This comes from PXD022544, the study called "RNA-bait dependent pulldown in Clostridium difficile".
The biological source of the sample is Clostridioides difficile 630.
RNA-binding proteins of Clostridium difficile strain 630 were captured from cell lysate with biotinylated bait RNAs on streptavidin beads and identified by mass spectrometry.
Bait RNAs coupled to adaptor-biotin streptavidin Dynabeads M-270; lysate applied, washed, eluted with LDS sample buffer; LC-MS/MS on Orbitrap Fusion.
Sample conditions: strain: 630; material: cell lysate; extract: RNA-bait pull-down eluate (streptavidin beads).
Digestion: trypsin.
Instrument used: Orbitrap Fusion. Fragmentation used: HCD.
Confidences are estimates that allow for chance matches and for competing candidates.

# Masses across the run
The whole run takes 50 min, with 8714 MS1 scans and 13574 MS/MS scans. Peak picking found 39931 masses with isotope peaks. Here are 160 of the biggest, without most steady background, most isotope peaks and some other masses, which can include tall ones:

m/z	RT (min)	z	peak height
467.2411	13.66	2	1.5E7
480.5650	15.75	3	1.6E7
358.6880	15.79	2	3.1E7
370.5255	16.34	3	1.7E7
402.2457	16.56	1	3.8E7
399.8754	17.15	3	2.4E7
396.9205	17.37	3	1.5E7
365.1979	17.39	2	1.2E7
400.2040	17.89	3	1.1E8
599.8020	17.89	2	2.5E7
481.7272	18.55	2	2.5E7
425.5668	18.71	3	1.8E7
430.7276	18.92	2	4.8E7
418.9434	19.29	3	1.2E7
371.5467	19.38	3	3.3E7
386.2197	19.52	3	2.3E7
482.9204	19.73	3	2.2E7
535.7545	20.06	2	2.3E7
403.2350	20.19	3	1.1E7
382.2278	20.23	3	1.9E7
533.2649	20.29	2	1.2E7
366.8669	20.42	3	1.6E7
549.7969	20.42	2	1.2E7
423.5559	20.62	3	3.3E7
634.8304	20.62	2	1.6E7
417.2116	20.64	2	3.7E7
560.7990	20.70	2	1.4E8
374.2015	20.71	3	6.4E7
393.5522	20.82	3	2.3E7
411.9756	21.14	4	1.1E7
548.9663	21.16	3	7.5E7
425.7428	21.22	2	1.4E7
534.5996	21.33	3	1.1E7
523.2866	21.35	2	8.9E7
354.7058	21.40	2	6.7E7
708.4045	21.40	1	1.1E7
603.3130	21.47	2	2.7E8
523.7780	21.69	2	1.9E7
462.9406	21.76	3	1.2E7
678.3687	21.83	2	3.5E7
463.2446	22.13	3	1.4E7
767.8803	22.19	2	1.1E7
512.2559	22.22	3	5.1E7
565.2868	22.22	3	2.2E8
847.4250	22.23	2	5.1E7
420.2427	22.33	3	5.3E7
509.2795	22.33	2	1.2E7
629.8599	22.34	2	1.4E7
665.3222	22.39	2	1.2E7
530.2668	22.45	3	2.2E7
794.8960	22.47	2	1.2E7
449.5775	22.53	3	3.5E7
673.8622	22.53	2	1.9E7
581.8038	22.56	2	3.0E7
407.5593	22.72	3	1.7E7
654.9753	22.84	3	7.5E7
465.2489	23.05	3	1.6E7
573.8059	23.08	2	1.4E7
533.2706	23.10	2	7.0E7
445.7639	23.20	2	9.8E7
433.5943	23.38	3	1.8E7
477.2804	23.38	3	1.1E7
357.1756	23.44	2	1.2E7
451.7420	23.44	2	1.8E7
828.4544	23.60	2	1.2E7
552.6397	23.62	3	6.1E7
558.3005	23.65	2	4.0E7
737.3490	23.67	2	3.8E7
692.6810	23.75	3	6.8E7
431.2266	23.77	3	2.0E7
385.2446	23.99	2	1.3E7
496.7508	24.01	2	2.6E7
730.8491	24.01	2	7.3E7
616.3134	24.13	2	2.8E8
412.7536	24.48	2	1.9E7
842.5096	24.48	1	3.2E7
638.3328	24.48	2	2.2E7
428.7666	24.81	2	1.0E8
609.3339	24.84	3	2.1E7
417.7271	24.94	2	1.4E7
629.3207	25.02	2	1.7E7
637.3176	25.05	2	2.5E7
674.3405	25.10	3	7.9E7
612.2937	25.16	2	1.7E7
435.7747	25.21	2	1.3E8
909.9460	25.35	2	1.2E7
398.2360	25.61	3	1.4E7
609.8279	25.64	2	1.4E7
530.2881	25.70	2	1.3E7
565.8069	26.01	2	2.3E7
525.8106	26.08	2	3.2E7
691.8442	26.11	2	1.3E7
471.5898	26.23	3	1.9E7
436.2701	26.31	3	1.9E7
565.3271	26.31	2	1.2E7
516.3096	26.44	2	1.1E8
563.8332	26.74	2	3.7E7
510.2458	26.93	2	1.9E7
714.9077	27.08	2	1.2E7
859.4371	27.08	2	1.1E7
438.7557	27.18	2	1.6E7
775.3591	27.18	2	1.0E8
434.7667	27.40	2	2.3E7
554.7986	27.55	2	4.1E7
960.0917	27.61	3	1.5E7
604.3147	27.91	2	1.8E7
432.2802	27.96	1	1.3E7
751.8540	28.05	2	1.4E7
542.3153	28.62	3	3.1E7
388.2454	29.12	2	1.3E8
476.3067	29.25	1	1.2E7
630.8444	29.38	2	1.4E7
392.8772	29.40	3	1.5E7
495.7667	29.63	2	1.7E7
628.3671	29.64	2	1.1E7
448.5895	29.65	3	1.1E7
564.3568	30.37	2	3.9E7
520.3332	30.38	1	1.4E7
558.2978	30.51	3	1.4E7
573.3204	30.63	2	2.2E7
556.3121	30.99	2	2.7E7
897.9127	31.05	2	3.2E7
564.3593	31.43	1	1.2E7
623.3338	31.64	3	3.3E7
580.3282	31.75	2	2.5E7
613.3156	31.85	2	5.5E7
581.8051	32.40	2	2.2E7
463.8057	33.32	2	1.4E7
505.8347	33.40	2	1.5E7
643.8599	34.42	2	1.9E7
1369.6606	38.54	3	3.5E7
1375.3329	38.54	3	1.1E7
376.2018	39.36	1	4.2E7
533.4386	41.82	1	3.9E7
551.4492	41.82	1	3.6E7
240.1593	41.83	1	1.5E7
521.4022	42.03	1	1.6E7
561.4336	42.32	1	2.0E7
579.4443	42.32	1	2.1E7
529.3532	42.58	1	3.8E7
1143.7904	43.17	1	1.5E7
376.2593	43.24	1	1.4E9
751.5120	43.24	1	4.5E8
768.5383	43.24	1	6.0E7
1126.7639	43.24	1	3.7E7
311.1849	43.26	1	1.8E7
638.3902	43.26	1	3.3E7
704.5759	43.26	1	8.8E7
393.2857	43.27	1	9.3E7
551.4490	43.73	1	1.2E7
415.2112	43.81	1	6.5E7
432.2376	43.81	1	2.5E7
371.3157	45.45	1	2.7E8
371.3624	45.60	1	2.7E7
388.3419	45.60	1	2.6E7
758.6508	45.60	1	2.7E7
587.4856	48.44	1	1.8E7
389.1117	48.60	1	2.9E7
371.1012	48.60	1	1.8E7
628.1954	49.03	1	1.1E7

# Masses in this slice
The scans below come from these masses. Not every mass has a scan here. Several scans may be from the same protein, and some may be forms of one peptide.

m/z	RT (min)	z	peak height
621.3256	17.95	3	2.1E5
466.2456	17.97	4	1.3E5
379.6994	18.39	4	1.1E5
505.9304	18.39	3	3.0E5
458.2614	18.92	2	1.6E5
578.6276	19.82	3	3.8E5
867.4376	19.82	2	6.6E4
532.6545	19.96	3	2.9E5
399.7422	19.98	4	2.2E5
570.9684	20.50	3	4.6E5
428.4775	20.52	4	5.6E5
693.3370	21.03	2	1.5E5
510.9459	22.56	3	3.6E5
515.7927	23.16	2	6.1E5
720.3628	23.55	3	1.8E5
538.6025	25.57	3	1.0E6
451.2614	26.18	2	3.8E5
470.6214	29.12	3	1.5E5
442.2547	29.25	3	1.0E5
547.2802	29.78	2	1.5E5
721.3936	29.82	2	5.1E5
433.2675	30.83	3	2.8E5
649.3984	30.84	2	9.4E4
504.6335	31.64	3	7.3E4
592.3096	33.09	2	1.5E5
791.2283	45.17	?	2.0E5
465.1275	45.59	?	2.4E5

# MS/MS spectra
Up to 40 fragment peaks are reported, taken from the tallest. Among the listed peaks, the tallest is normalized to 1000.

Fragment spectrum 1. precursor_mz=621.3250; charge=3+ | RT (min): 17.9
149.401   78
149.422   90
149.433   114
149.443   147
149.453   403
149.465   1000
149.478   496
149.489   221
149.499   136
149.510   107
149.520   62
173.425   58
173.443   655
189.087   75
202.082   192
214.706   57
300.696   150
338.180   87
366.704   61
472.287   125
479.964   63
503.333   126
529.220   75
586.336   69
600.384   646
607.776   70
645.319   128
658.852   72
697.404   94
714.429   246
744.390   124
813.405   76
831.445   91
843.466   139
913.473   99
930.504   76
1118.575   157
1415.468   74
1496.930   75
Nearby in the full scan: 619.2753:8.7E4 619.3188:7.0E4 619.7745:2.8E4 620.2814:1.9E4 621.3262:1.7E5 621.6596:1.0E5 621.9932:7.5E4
Peptide candidates: {"SNTDKVVSTSENPSIRK": "99%"}
Protein: DNA replication protein DnaD/DnaB (dnaD, Q181Q4)
Identified fragments: y4 at 503.33; y5 +P at 600.38; y5²⁺ at 300.70; y6 +N at 714.43; y7 +E at 843.47; y8 +S at 930.50; y10 +ST at 1118.58; y12²⁺ +VV at 658.85; b2 +SN at 202.08; b6 at 645.32; b7 +V at 744.39; y6-NH3 at 697.40; y8-NH3 at 913.47; b5-NH3 at 529.22; b8-H2O at 813.41

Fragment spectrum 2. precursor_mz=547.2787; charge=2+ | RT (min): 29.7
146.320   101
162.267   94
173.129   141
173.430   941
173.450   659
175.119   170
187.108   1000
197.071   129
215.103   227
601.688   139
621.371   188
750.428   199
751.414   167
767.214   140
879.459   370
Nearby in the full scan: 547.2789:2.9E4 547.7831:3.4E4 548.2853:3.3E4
Peptide candidates: {"DVEESFLVR": "99%"}
Protein: DNA replication protein DnaD/DnaB (dnaD, Q181Q4)
Identified fragments: y1 +R at 175.12; y5 at 621.37; y7 +EE at 879.46; b2 +DV at 215.10; a2 at 187.11

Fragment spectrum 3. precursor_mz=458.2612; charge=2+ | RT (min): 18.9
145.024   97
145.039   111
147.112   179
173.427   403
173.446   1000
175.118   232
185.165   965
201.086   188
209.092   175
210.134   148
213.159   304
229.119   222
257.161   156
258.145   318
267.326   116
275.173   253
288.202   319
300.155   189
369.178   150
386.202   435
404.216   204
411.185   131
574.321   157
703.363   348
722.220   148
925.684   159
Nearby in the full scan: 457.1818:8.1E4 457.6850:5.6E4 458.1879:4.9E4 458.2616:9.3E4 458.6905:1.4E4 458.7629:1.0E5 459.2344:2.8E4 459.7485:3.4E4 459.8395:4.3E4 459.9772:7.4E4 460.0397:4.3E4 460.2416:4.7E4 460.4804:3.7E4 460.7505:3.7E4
Peptide candidates: {"IVEAVEQK": "99%"}
Protein: Electron transfer protein (prdC, Q17ZZ2)
Identified fragments: y1 +K at 147.11; y2 +Q at 275.17; y3 +E at 404.22; y5 +AV at 574.32; y6 +E at 703.36; b2 +IV at 213.16; y2-H2O at 257.16; y2-NH3 at 258.15; y3-H2O at 386.20; a2 at 185.17; int EA at 201.09; int VE at 229.12; int VEA at 300.16

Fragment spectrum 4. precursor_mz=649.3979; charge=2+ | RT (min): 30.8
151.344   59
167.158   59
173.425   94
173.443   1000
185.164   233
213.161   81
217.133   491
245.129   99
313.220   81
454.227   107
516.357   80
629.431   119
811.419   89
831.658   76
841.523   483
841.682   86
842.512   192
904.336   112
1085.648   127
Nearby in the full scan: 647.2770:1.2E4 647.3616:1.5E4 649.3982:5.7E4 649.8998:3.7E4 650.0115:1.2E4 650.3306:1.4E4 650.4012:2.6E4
Peptide candidates: {"VIPFPDLQLKK": "90%"}
Protein: Transcriptional regulator, Phage-type (CD630_29270, Q184B4)
Identified fragments: y4 at 516.36; y5 +L at 629.43; y7 +PD at 841.52; y9 +PF at 1085.65; b2 +VI at 213.16; a2 at 185.16

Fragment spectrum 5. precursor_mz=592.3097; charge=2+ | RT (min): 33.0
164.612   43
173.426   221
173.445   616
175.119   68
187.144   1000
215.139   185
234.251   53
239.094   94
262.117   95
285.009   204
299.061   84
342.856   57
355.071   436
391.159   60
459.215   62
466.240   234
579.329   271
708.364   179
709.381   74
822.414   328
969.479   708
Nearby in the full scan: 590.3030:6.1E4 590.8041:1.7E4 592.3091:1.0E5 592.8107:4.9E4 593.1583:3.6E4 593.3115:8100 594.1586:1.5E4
Peptide candidates: {"TIFNELGFSR": "99%"}
Protein: DNA replication protein DnaD/DnaB (dnaD, Q181Q4)
Identified fragments: y1 +R at 175.12; y4 +GFS at 466.24; y5 +L at 579.33; y6 +E at 708.36; y7 +N at 822.41; y8 +F at 969.48; b2 +TI at 215.14; a2 at 187.14; int FN at 262.12; int FNE at 391.16

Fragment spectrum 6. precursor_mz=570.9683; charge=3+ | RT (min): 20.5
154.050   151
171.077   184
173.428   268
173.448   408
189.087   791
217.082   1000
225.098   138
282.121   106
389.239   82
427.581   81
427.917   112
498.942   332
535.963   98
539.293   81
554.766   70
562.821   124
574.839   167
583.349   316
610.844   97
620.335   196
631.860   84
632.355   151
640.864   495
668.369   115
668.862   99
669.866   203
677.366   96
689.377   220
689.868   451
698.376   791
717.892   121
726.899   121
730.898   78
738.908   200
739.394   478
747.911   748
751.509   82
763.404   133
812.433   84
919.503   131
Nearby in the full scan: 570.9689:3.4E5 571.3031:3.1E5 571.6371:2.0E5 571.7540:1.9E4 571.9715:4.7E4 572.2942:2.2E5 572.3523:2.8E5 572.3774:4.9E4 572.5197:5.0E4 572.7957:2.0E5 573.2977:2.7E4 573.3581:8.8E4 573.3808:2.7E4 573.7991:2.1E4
Peptide candidates: {"SEVDDNSGRPLLRPR": "90%"}
Protein: Zinc-binding dehydrogenase (CD630_28430, Q183S7)
Identified fragments: y10²⁺ at 583.35; y11²⁺ +D at 640.86; y12²⁺ +D at 698.38; y13²⁺ +V at 747.91; y13³⁺ at 498.94; y14²⁺ +E at 812.43; b2 +SE at 217.08; y10-NH3²⁺ at 574.84; y11-H2O²⁺ at 631.86; y11-NH3²⁺ at 632.36; y12-H2O²⁺ at 689.38; y12-NH3²⁺ at 689.87; y13-H2O²⁺ at 738.91; y13-NH3²⁺ at 739.39; a2 at 189.09

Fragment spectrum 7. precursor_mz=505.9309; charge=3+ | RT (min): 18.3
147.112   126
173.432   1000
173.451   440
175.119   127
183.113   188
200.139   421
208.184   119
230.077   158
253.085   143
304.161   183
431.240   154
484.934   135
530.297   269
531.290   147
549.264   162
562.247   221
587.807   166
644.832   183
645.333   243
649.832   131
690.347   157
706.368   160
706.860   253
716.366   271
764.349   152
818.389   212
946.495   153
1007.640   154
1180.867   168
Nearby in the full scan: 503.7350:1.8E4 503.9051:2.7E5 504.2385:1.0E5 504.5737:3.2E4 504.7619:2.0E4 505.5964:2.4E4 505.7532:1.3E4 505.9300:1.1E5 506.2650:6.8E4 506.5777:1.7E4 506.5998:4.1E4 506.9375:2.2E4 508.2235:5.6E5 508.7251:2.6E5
Peptide candidates: {"NLNDLKQKEEER": "99%"}
Protein: DNA replication protein DnaD/DnaB (dnaD, Q181Q4)
Identified fragments: y1 +R at 175.12; y2 +E at 304.16; y4 +EE at 562.25; y5 +K at 690.35; y6 +Q at 818.39; y7 +K at 946.50; y8²⁺ +L at 530.30; y9²⁺ +D at 587.81; y10²⁺ +N at 644.83; a2 at 200.14; y10²⁺+i at 645.33

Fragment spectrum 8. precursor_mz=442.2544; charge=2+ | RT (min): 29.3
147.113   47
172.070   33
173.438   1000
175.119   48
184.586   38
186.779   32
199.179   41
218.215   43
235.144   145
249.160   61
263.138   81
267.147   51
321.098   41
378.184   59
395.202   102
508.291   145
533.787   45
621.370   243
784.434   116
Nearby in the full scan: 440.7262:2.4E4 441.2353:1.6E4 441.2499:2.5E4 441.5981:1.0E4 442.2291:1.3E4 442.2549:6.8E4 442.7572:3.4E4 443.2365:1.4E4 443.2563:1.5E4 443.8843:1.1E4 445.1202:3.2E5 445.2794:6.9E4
Peptide candidates: {"VYLLGYR": "95%"}
Protein: DNA replication protein DnaD/DnaB (dnaD, Q181Q4)
Identified fragments: y1 +R at 175.12; y3 +GY at 395.20; y4 +L at 508.29; y5 +L at 621.37; y6 +Y at 784.43; b2 +VY at 263.14; a2 at 235.14

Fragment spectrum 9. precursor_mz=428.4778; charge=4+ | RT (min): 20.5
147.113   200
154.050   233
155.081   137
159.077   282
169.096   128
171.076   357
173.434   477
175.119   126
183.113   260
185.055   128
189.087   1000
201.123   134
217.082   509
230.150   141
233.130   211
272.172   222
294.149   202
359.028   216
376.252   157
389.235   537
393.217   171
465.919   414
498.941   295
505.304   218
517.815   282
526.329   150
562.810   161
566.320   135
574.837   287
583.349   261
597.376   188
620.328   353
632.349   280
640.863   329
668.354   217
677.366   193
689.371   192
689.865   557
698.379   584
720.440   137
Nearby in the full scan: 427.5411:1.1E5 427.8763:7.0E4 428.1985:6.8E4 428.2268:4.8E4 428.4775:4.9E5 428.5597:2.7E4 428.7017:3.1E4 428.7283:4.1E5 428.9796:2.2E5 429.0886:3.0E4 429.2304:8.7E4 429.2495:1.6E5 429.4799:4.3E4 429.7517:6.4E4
The same neutral mass as scan 6, at another charge and at about the same time. Recurring here: scan 6's b2, y10²⁺, y11²⁺, y12²⁺ and y13³⁺.
Peptide candidates: {"SEVDDNSGRPLLRPR": "99%"}
Protein: Zinc-binding dehydrogenase (CD630_28430, Q183S7)
Identified fragments: y1 +R at 175.12; y2 +P at 272.17; y6²⁺ at 376.25; y9²⁺ +SGR at 526.33; y10²⁺ +N at 583.35; y10³⁺ at 389.24; y11²⁺ +D at 640.86; y12²⁺ +D at 698.38; y12³⁺ at 465.92; y13³⁺ +V at 498.94; b2 +SE at 217.08; y9-NH3²⁺ at 517.82; y10-NH3²⁺ at 574.84; y11-NH3²⁺ at 632.35; y12-H2O²⁺ at 689.37; y12-NH3²⁺ at 689.87; a2 at 189.09

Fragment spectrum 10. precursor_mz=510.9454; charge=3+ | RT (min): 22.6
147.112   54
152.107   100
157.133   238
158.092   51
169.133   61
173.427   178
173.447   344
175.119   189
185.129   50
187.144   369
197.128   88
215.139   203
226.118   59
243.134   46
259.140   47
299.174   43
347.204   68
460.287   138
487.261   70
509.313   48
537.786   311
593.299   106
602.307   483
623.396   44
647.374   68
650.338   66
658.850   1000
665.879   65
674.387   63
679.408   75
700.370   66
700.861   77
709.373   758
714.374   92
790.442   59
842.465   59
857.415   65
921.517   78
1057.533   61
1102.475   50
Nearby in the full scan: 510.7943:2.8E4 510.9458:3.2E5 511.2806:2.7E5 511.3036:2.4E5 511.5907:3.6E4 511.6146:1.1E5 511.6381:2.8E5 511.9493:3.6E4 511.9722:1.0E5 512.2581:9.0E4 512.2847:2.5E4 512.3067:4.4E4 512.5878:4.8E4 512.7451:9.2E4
Peptide candidates: {"LTLETNRNEIATR": "99%"}
Protein: Transcription termination factor Rho (rho, Q180Y6)
Identified fragments: y1 +R at 175.12; y3 +AT at 347.20; y4 +I at 460.29; y8²⁺ at 487.26; y9²⁺ +T at 537.79; y10²⁺ +E at 602.31; y11²⁺ +L at 658.85; y12²⁺ +T at 709.37; b2 +LT at 215.14; y1-NH3 at 158.09; y2-NH3 at 259.14; y9-NH3 at 1057.53; y10-H2O²⁺ at 593.30; y11-NH3²⁺ at 650.34; y12-H2O²⁺ at 700.37; y12-NH3²⁺ at 700.86; b2-H2O at 197.13; a2 at 187.14; int IA-CO at 157.13; int IA at 185.13; int LE at 243.13

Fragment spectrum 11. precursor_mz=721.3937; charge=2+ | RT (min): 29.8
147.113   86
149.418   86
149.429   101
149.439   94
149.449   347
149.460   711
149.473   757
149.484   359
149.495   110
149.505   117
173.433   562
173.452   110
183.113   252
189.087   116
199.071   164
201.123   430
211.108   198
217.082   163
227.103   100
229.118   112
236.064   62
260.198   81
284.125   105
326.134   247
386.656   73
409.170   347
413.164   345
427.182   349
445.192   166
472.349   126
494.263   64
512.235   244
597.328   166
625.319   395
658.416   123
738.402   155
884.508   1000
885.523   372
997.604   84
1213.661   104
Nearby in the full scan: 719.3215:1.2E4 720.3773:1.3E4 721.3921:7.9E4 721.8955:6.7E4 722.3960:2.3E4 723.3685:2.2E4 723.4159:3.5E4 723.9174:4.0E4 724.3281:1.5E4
Peptide candidates: {"EVDTLPEGEVLIK": "99%"}
Protein: Zinc-binding dehydrogenase (CD630_28430, Q183S7)
Identified fragments: y1 +K at 147.11; y2 +I at 260.20; y4 +VL at 472.35; y6 +GE at 658.42; y8 +PE at 884.51; y11 +DTL at 1213.66; b2 +EV at 229.12; b4 +DT at 445.19; b2-H2O at 211.11; b3-H2O at 326.13; b4-H2O at 427.18; a2 at 201.12; int PEG at 284.13; int PEGE at 413.16; int PEGEV at 512.24; int PEGEVL at 625.32

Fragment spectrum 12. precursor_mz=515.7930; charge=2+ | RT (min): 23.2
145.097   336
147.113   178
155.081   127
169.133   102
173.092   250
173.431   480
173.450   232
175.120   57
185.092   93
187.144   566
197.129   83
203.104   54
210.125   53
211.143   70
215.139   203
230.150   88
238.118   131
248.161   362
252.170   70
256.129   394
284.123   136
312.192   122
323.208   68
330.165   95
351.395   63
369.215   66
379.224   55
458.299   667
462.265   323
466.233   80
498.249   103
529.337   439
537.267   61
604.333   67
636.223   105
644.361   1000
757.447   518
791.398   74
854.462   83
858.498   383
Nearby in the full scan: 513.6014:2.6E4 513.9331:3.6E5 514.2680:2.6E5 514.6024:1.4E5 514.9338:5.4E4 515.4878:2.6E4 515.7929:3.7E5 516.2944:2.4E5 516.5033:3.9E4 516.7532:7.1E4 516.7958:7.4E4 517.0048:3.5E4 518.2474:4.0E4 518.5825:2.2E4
Peptide candidates: {"ATTLDAPITK": "99%"}
Protein: Electron transfer protein (prdC, Q17ZZ2)
Identified fragments: y1 +K at 147.11; y2 +T at 248.16; y4 +PI at 458.30; y5 +A at 529.34; y6 +D at 644.36; y7 +L at 757.45; y7²⁺ at 379.22; y8 +T at 858.50; b2 +AT at 173.09; y2-H2O at 230.15; b2-H2O at 155.08; b3-H2O at 256.13; b4-H2O at 369.22; a2 at 145.10; int TT-H2O at 185.09; int TL-CO at 187.14; int TL-H2O at 197.13; int TT at 203.10; int PI at 211.14; int TL at 215.14; int DAP at 284.12; int PIT at 312.19; int TLD at 330.17

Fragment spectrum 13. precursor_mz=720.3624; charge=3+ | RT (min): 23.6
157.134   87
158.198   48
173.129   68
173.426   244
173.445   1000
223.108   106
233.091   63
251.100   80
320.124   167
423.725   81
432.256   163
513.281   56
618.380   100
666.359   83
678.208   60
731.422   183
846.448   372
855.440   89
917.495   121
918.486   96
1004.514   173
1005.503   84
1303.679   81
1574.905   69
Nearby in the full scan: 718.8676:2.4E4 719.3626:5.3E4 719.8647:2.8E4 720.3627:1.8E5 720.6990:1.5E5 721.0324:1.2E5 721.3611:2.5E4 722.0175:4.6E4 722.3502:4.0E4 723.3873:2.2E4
Peptide candidates: {"YSSLNYKDALSAN[Deamidated]GNKGVTR": "90%"}
Protein: Zinc-binding dehydrogenase (CD630_28430, Q183S7)
Identified fragments: y4 at 432.26; y7 +GNK at 731.42; y8 +N[Deamidated] at 846.45; y8²⁺ at 423.73; y9 +A at 917.50; y10 +S at 1004.51; y13 +DAL at 1303.68; b2 +YS at 251.10; b2-H2O at 233.09; b3-H2O at 320.12; a2 at 223.11

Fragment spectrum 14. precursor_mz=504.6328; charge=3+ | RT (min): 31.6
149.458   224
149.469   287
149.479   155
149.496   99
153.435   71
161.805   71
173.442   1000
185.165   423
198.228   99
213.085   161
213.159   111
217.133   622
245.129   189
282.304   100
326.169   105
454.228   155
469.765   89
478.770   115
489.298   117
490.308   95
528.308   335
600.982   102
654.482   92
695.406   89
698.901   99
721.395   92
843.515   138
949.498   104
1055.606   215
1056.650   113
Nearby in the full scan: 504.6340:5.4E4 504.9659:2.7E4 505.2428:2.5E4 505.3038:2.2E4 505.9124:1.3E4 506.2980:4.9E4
Relative to scan 4, this peptide measures about 214.10 Da heavier. Shared peaks include that scan's b2. Shifted by that mass: that scan's y5 to 843.52 (y7 here), y7 to 1055.61 (y9 here).
Peptide candidates: {"VIPFPDLQLKKDV": "85%", "none of these": "15%"}
Protein: Transcriptional regulator, Phage-type (CD630_29270, Q184B4)
Identified fragments: y4 at 489.30; y7 +LQL at 843.52; y9 +PD at 1055.61; y9²⁺ at 528.31; b2 +VI at 213.16; a2 at 185.17; int PDL at 326.17; int PDLQ at 454.23; int PDLQLK at 695.41

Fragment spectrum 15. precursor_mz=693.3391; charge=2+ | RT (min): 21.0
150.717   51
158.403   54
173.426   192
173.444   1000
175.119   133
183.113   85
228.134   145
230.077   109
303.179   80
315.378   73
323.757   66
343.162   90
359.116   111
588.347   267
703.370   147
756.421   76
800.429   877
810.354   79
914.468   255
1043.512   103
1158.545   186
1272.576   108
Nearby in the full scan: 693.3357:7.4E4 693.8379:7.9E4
Peptide candidates: {"INDENPDTAIQR": "99%"}
Protein: Transcription termination factor Rho (rho, Q180Y6)
Identified fragments: y1 +R at 175.12; y2 +Q at 303.18; y5 +TAI at 588.35; y6 +D at 703.37; y7 +P at 800.43; y8 +N at 914.47; y9 +E at 1043.51; y10 +D at 1158.55; y11 +N at 1272.58; b2 +IN at 228.13; b3 +D at 343.16; int ND at 230.08

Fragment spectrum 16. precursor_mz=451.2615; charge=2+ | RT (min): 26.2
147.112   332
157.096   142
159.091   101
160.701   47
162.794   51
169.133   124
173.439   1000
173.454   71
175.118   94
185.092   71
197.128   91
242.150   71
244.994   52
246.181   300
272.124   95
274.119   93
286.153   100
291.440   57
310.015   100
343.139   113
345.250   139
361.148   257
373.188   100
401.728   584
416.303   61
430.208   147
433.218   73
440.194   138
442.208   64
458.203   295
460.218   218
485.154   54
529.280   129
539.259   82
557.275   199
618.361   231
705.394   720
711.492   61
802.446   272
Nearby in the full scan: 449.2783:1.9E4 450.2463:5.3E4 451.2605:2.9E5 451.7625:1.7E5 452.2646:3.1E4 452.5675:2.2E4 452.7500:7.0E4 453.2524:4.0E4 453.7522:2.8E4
Peptide candidates: {"VPSSWVVK": "99%"}
Protein: Zinc-binding dehydrogenase (CD630_28430, Q183S7)
Identified fragments: y1 +K at 147.11; y2 +V at 246.18; y3 +V at 345.25; y5 +SW at 618.36; y6 +S at 705.39; y7 +P at 802.45; y7²⁺ at 401.73; b2 +VP at 197.13; b5 +SSW at 557.28; b5-H2O at 539.26; a2 at 169.13; a5 at 529.28; int PS-CO at 157.10; int PS at 185.09; int PSS at 272.12; int SW at 274.12; int WV at 286.15; int SSW-H2O at 343.14; int SSW at 361.15; int SWV at 373.19; int PSSW at 458.20; int SSWV at 460.22; imm W at 159.09

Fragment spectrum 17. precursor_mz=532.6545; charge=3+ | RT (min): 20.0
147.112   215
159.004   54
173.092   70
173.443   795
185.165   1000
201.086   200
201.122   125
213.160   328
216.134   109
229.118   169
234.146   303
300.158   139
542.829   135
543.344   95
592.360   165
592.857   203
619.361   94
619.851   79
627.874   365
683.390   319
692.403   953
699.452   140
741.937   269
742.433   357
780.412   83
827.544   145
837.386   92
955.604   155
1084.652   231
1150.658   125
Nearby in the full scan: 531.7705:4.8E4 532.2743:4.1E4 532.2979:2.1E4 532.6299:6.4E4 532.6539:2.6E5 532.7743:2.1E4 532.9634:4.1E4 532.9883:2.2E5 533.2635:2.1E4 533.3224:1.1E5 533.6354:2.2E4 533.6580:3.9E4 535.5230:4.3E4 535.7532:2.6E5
Compared with scan 3, the neutral mass is about 680.43 Da heavier. Shared peaks include that scan's b2 and y1. Shifted by that mass: that scan's y2 to 955.60 (y8 here), y3 to 1084.65 (y9 here).
Peptide candidates: {"IVEAVEQKRPVISK": "99%"}
Protein: Electron transfer protein (prdC, Q17ZZ2)
Identified fragments: y1 +K at 147.11; y2 +S at 234.15; y5 +PVI at 543.34; y6 +R at 699.45; y7 +K at 827.54; y8 +Q at 955.60; y9 +E at 1084.65; y9²⁺ at 542.83; y10²⁺ +V at 592.36; y11²⁺ +A at 627.87; y12²⁺ +E at 692.40; y13²⁺ +V at 741.94; b2 +IV at 213.16; b10 at 1150.66; y2-H2O at 216.13; y11-NH3²⁺ at 619.36; y12-H2O²⁺ at 683.39; a2 at 185.17; int EA-CO at 173.09; int EA at 201.09; int IS at 201.12; int VE at 229.12; y10²⁺+i at 592.86; y13²⁺+i at 742.43

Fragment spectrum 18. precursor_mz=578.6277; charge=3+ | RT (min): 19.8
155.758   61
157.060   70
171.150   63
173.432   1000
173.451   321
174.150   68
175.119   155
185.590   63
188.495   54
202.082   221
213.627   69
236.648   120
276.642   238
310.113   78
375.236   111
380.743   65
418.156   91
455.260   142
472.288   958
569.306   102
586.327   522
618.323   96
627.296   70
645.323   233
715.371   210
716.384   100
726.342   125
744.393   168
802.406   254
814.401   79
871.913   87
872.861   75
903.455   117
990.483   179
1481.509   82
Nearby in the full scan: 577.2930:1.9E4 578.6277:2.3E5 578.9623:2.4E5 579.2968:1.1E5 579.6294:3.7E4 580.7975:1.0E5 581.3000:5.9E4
Compared with scan 1, this peptide measures about 128.09 Da lighter. Shared peaks include scan 1's b2, b6 and b7. Moved by the same mass, divided by the ion's charge: scan 1's y4 to 375.24 (y3 here), y5 to 472.29 (y4 here), y5²⁺ to 236.65 (y4²⁺ here), y6 to 586.33 (y5 here), y7 to 715.37 (y6 here).
Peptide candidates: {"SNTDKVVSTSENPSIR": "99%"}
Protein: DNA replication protein DnaD/DnaB (dnaD, Q181Q4)
Identified fragments: y1 +R at 175.12; y3 +SI at 375.24; y4 +P at 472.29; y4²⁺ at 236.65; y5 +N at 586.33; y6 +E at 715.37; y7 +S at 802.41; y8 +T at 903.46; y9 +S at 990.48; y13²⁺ at 716.38; b2 +SN at 202.08; b4 +TD at 418.16; b6 +KV at 645.32; b7 +V at 744.39; y4-NH3 at 455.26; y5-NH3 at 569.31; b8-NH3 at 814.40

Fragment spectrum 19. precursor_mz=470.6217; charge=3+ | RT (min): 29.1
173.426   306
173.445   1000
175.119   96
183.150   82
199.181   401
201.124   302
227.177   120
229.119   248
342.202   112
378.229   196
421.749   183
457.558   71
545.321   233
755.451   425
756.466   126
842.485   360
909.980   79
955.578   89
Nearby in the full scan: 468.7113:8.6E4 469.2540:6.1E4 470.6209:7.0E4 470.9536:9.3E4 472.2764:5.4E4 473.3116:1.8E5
Peptide candidates: {"IIDLISPIGKGQR": "99%"}
Protein: Transcription termination factor Rho (rho, Q180Y6)
Identified fragments: y1 +R at 175.12; y5 at 545.32; y7 +PI at 755.45; y7²⁺ at 378.23; y8 +S at 842.49; y8²⁺ at 421.75; y9 +I at 955.58; b2 +II at 227.18; b3 +D at 342.20; a2 at 199.18; int IS at 201.12; int ID at 229.12

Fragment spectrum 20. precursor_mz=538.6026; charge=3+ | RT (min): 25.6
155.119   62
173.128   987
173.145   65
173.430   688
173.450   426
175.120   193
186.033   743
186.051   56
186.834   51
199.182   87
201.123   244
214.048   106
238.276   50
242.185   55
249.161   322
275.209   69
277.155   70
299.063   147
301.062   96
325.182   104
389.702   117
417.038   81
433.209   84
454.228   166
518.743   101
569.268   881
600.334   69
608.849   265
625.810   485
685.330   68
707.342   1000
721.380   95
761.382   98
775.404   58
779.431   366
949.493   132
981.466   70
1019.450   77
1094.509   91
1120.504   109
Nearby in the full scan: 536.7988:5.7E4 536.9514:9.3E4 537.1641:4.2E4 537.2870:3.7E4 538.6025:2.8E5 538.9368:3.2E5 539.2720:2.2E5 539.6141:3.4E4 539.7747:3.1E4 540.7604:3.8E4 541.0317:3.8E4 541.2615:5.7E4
Peptide candidates: {"SLYITEEEGNFRR": "99%"}
Protein: Zinc-binding dehydrogenase (CD630_28430, Q183S7)
Identified fragments: y1 +R at 175.12; y5²⁺ at 325.18; y6²⁺ +E at 389.70; y7²⁺ +E at 454.23; y8²⁺ +E at 518.74; y9²⁺ +T at 569.27; y10²⁺ +I at 625.81; y11²⁺ +Y at 707.34; b2 +SL at 201.12; y8-NH3 at 1019.45; y9-NH3 at 1120.50; a2 at 173.13; int LY-CO at 249.16; int LY at 277.16

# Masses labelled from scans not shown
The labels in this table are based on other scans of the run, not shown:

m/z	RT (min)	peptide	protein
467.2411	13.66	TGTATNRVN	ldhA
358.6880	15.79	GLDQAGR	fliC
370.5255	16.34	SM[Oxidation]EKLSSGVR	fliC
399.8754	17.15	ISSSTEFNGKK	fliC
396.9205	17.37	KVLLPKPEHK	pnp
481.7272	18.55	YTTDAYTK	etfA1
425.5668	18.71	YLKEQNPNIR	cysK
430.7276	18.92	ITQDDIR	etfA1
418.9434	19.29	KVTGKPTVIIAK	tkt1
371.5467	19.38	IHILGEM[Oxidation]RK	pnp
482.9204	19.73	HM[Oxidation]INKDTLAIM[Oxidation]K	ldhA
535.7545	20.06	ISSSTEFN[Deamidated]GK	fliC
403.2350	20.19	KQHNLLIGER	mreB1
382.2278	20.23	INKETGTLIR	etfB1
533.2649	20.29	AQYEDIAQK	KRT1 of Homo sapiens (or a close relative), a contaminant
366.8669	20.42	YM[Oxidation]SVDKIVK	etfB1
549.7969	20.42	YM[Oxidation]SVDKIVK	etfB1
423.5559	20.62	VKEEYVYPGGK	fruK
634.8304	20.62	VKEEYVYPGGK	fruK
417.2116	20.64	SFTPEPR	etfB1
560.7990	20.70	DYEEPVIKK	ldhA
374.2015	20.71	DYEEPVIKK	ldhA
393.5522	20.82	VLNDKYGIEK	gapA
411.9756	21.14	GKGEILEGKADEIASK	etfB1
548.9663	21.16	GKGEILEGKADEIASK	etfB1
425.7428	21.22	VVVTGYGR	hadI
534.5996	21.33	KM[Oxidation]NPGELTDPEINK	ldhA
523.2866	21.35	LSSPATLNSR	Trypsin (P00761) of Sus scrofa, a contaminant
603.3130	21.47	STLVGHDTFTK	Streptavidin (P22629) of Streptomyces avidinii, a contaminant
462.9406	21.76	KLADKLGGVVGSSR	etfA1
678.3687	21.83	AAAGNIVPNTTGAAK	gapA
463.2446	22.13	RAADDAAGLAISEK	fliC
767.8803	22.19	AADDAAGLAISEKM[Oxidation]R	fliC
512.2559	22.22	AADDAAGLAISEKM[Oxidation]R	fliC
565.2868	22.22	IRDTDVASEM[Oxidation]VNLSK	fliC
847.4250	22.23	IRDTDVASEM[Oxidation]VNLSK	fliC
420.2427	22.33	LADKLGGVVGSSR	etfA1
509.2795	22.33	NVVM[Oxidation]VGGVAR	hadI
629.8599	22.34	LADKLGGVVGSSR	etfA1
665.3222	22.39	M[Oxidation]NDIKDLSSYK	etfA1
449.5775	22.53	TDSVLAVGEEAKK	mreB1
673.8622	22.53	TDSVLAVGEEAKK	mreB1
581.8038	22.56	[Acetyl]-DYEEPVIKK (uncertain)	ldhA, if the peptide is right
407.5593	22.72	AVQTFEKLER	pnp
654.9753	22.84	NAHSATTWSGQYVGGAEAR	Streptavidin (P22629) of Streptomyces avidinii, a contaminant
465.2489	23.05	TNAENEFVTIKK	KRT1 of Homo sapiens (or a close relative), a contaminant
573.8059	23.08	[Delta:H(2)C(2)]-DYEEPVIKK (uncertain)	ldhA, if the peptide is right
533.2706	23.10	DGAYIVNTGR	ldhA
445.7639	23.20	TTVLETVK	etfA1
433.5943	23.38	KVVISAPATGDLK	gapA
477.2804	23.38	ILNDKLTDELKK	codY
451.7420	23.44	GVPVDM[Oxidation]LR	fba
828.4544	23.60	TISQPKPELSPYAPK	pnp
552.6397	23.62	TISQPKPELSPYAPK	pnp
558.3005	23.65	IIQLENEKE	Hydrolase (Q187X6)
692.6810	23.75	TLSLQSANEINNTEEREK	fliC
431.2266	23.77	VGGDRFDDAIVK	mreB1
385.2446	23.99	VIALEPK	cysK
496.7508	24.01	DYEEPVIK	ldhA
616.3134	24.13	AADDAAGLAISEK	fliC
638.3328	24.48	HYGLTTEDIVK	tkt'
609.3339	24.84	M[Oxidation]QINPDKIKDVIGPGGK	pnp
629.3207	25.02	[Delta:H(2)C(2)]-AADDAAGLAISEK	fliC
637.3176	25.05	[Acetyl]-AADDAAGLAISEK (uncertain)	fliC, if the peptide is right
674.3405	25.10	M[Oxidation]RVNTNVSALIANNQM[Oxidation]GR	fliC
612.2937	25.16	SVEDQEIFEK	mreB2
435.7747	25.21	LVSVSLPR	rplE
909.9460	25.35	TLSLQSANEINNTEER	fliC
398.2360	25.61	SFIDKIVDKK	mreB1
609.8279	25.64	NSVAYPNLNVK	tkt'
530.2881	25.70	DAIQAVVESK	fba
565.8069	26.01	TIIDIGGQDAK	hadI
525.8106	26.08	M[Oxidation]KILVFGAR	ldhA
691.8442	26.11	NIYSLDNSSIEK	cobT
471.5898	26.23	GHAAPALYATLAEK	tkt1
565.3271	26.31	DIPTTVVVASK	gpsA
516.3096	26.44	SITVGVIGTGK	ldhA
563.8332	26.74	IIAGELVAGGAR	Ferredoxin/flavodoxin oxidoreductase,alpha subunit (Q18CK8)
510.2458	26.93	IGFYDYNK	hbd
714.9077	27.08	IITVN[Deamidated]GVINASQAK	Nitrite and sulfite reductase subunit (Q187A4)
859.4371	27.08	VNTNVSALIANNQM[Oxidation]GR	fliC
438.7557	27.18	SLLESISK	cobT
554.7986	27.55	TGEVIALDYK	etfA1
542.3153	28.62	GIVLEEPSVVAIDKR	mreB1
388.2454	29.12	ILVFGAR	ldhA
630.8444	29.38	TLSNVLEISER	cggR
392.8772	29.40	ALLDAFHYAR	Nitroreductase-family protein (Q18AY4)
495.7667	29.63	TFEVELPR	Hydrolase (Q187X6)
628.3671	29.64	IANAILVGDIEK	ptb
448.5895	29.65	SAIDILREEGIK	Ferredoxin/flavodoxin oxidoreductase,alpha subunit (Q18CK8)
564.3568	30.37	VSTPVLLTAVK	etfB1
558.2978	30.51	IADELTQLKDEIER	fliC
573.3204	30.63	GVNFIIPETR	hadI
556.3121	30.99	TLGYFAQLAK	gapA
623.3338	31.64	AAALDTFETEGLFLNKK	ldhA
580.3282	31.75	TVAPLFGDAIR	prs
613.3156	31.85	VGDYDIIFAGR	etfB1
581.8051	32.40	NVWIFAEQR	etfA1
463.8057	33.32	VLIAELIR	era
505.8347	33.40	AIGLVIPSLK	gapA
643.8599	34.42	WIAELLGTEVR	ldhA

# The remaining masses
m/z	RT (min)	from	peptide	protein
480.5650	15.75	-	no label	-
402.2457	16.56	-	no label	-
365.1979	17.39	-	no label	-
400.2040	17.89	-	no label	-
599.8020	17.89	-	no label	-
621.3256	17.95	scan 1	SNTDKVVSTSENPSIRK	dnaD
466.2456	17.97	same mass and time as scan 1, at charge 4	SNTDKVVSTSENPSIRK	dnaD
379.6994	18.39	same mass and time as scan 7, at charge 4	NLNDLKQKEEER	dnaD
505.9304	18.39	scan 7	NLNDLKQKEEER	dnaD
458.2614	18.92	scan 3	IVEAVEQK	prdC
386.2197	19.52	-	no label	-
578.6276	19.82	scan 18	SNTDKVVSTSENPSIR	dnaD
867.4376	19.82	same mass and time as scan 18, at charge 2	SNTDKVVSTSENPSIR	dnaD
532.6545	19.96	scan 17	IVEAVEQKRPVISK	prdC
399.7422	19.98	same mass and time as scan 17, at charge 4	IVEAVEQKRPVISK	prdC
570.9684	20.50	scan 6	SEVDDNSGRPLLRPR	Zinc-binding dehydrogenase (Q183S7)
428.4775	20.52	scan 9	SEVDDNSGRPLLRPR	Zinc-binding dehydrogenase (Q183S7)
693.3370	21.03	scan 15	INDENPDTAIQR	rho
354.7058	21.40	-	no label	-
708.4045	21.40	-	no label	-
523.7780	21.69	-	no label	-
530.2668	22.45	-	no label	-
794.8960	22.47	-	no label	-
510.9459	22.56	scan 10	LTLETNRNEIATR	rho
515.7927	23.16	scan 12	ATTLDAPITK	prdC
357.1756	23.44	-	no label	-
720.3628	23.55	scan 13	YSSLNYKDALSAN[Deamidated]GNKGVTR	Zinc-binding dehydrogenase (Q183S7)
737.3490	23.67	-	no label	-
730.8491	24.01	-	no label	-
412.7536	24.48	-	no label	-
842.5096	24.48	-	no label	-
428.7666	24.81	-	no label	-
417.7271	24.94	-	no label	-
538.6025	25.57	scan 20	SLYITEEEGNFRR	Zinc-binding dehydrogenase (Q183S7)
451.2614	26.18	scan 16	VPSSWVVK	Zinc-binding dehydrogenase (Q183S7)
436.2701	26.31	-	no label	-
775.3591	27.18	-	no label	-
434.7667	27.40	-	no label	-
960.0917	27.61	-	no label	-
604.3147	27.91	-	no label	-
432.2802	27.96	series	probably an ethoxylated polymer, in a series with steps of C2H4O	-
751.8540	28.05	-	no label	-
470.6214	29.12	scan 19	IIDLISPIGKGQR	rho
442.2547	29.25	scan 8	VYLLGYR	dnaD
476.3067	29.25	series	probably an ethoxylated polymer, in a series with steps of C2H4O	-
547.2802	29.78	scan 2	DVEESFLVR	dnaD
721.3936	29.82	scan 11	EVDTLPEGEVLIK	Zinc-binding dehydrogenase (Q183S7)
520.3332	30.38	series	probably an ethoxylated polymer, in a series with steps of C2H4O	-
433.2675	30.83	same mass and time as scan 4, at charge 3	VIPFPDLQLKK	Transcriptional regulator, Phage-type (Q184B4)
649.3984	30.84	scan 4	VIPFPDLQLKK	Transcriptional regulator, Phage-type (Q184B4)
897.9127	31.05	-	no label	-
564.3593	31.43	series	probably an ethoxylated polymer, in a series with steps of C2H4O	-
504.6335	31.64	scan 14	VIPFPDLQLKKDV	Transcriptional regulator, Phage-type (Q184B4)
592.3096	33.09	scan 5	TIFNELGFSR	dnaD
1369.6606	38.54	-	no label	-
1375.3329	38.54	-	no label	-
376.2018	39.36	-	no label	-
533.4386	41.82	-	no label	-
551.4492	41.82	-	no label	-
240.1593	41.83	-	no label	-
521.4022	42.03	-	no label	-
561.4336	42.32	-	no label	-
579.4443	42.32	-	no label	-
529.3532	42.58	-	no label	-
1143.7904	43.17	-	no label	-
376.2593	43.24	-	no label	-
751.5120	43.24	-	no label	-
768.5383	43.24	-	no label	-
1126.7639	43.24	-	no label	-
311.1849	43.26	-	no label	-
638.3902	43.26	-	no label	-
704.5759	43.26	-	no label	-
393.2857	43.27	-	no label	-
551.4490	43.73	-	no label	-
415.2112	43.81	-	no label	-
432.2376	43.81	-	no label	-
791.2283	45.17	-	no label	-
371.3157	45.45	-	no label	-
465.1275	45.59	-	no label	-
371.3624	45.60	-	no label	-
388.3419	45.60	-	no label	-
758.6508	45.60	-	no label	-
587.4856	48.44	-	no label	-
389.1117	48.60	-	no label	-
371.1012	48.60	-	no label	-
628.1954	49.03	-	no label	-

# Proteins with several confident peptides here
- Scans 1, 2, 5, 7, 8 and 18: 6 peptides of DNA replication protein DnaD/DnaB (dnaD, Q181Q4). These scans cover residues 35-41, 118-134, 206-214, 223-232 and 288-299 of its 352 residues.
- Scans 3, 12 and 17: 3 peptides of Electron transfer protein (prdC, Q17ZZ2). These scans cover residues 225-238 and 291-300 of its 437 residues.
- Scans 4 and 14: 2 peptides of Transcriptional regulator, Phage-type (CD630_29270, Q184B4). These scans cover residues 370-382 of its 382 residues.
- Scans 6, 9, 11, 13, 16 and 20: 5 peptides of Zinc-binding dehydrogenase (CD630_28430, Q183S7). These scans cover residues 7-19, 25-37, 40-59, 108-115 and 203-217 of its 332 residues.
- Scans 10, 15 and 19: 3 peptides of Transcription termination factor Rho (rho, Q180Y6). These scans cover residues 232-243 and 258-283 of its 529 residues.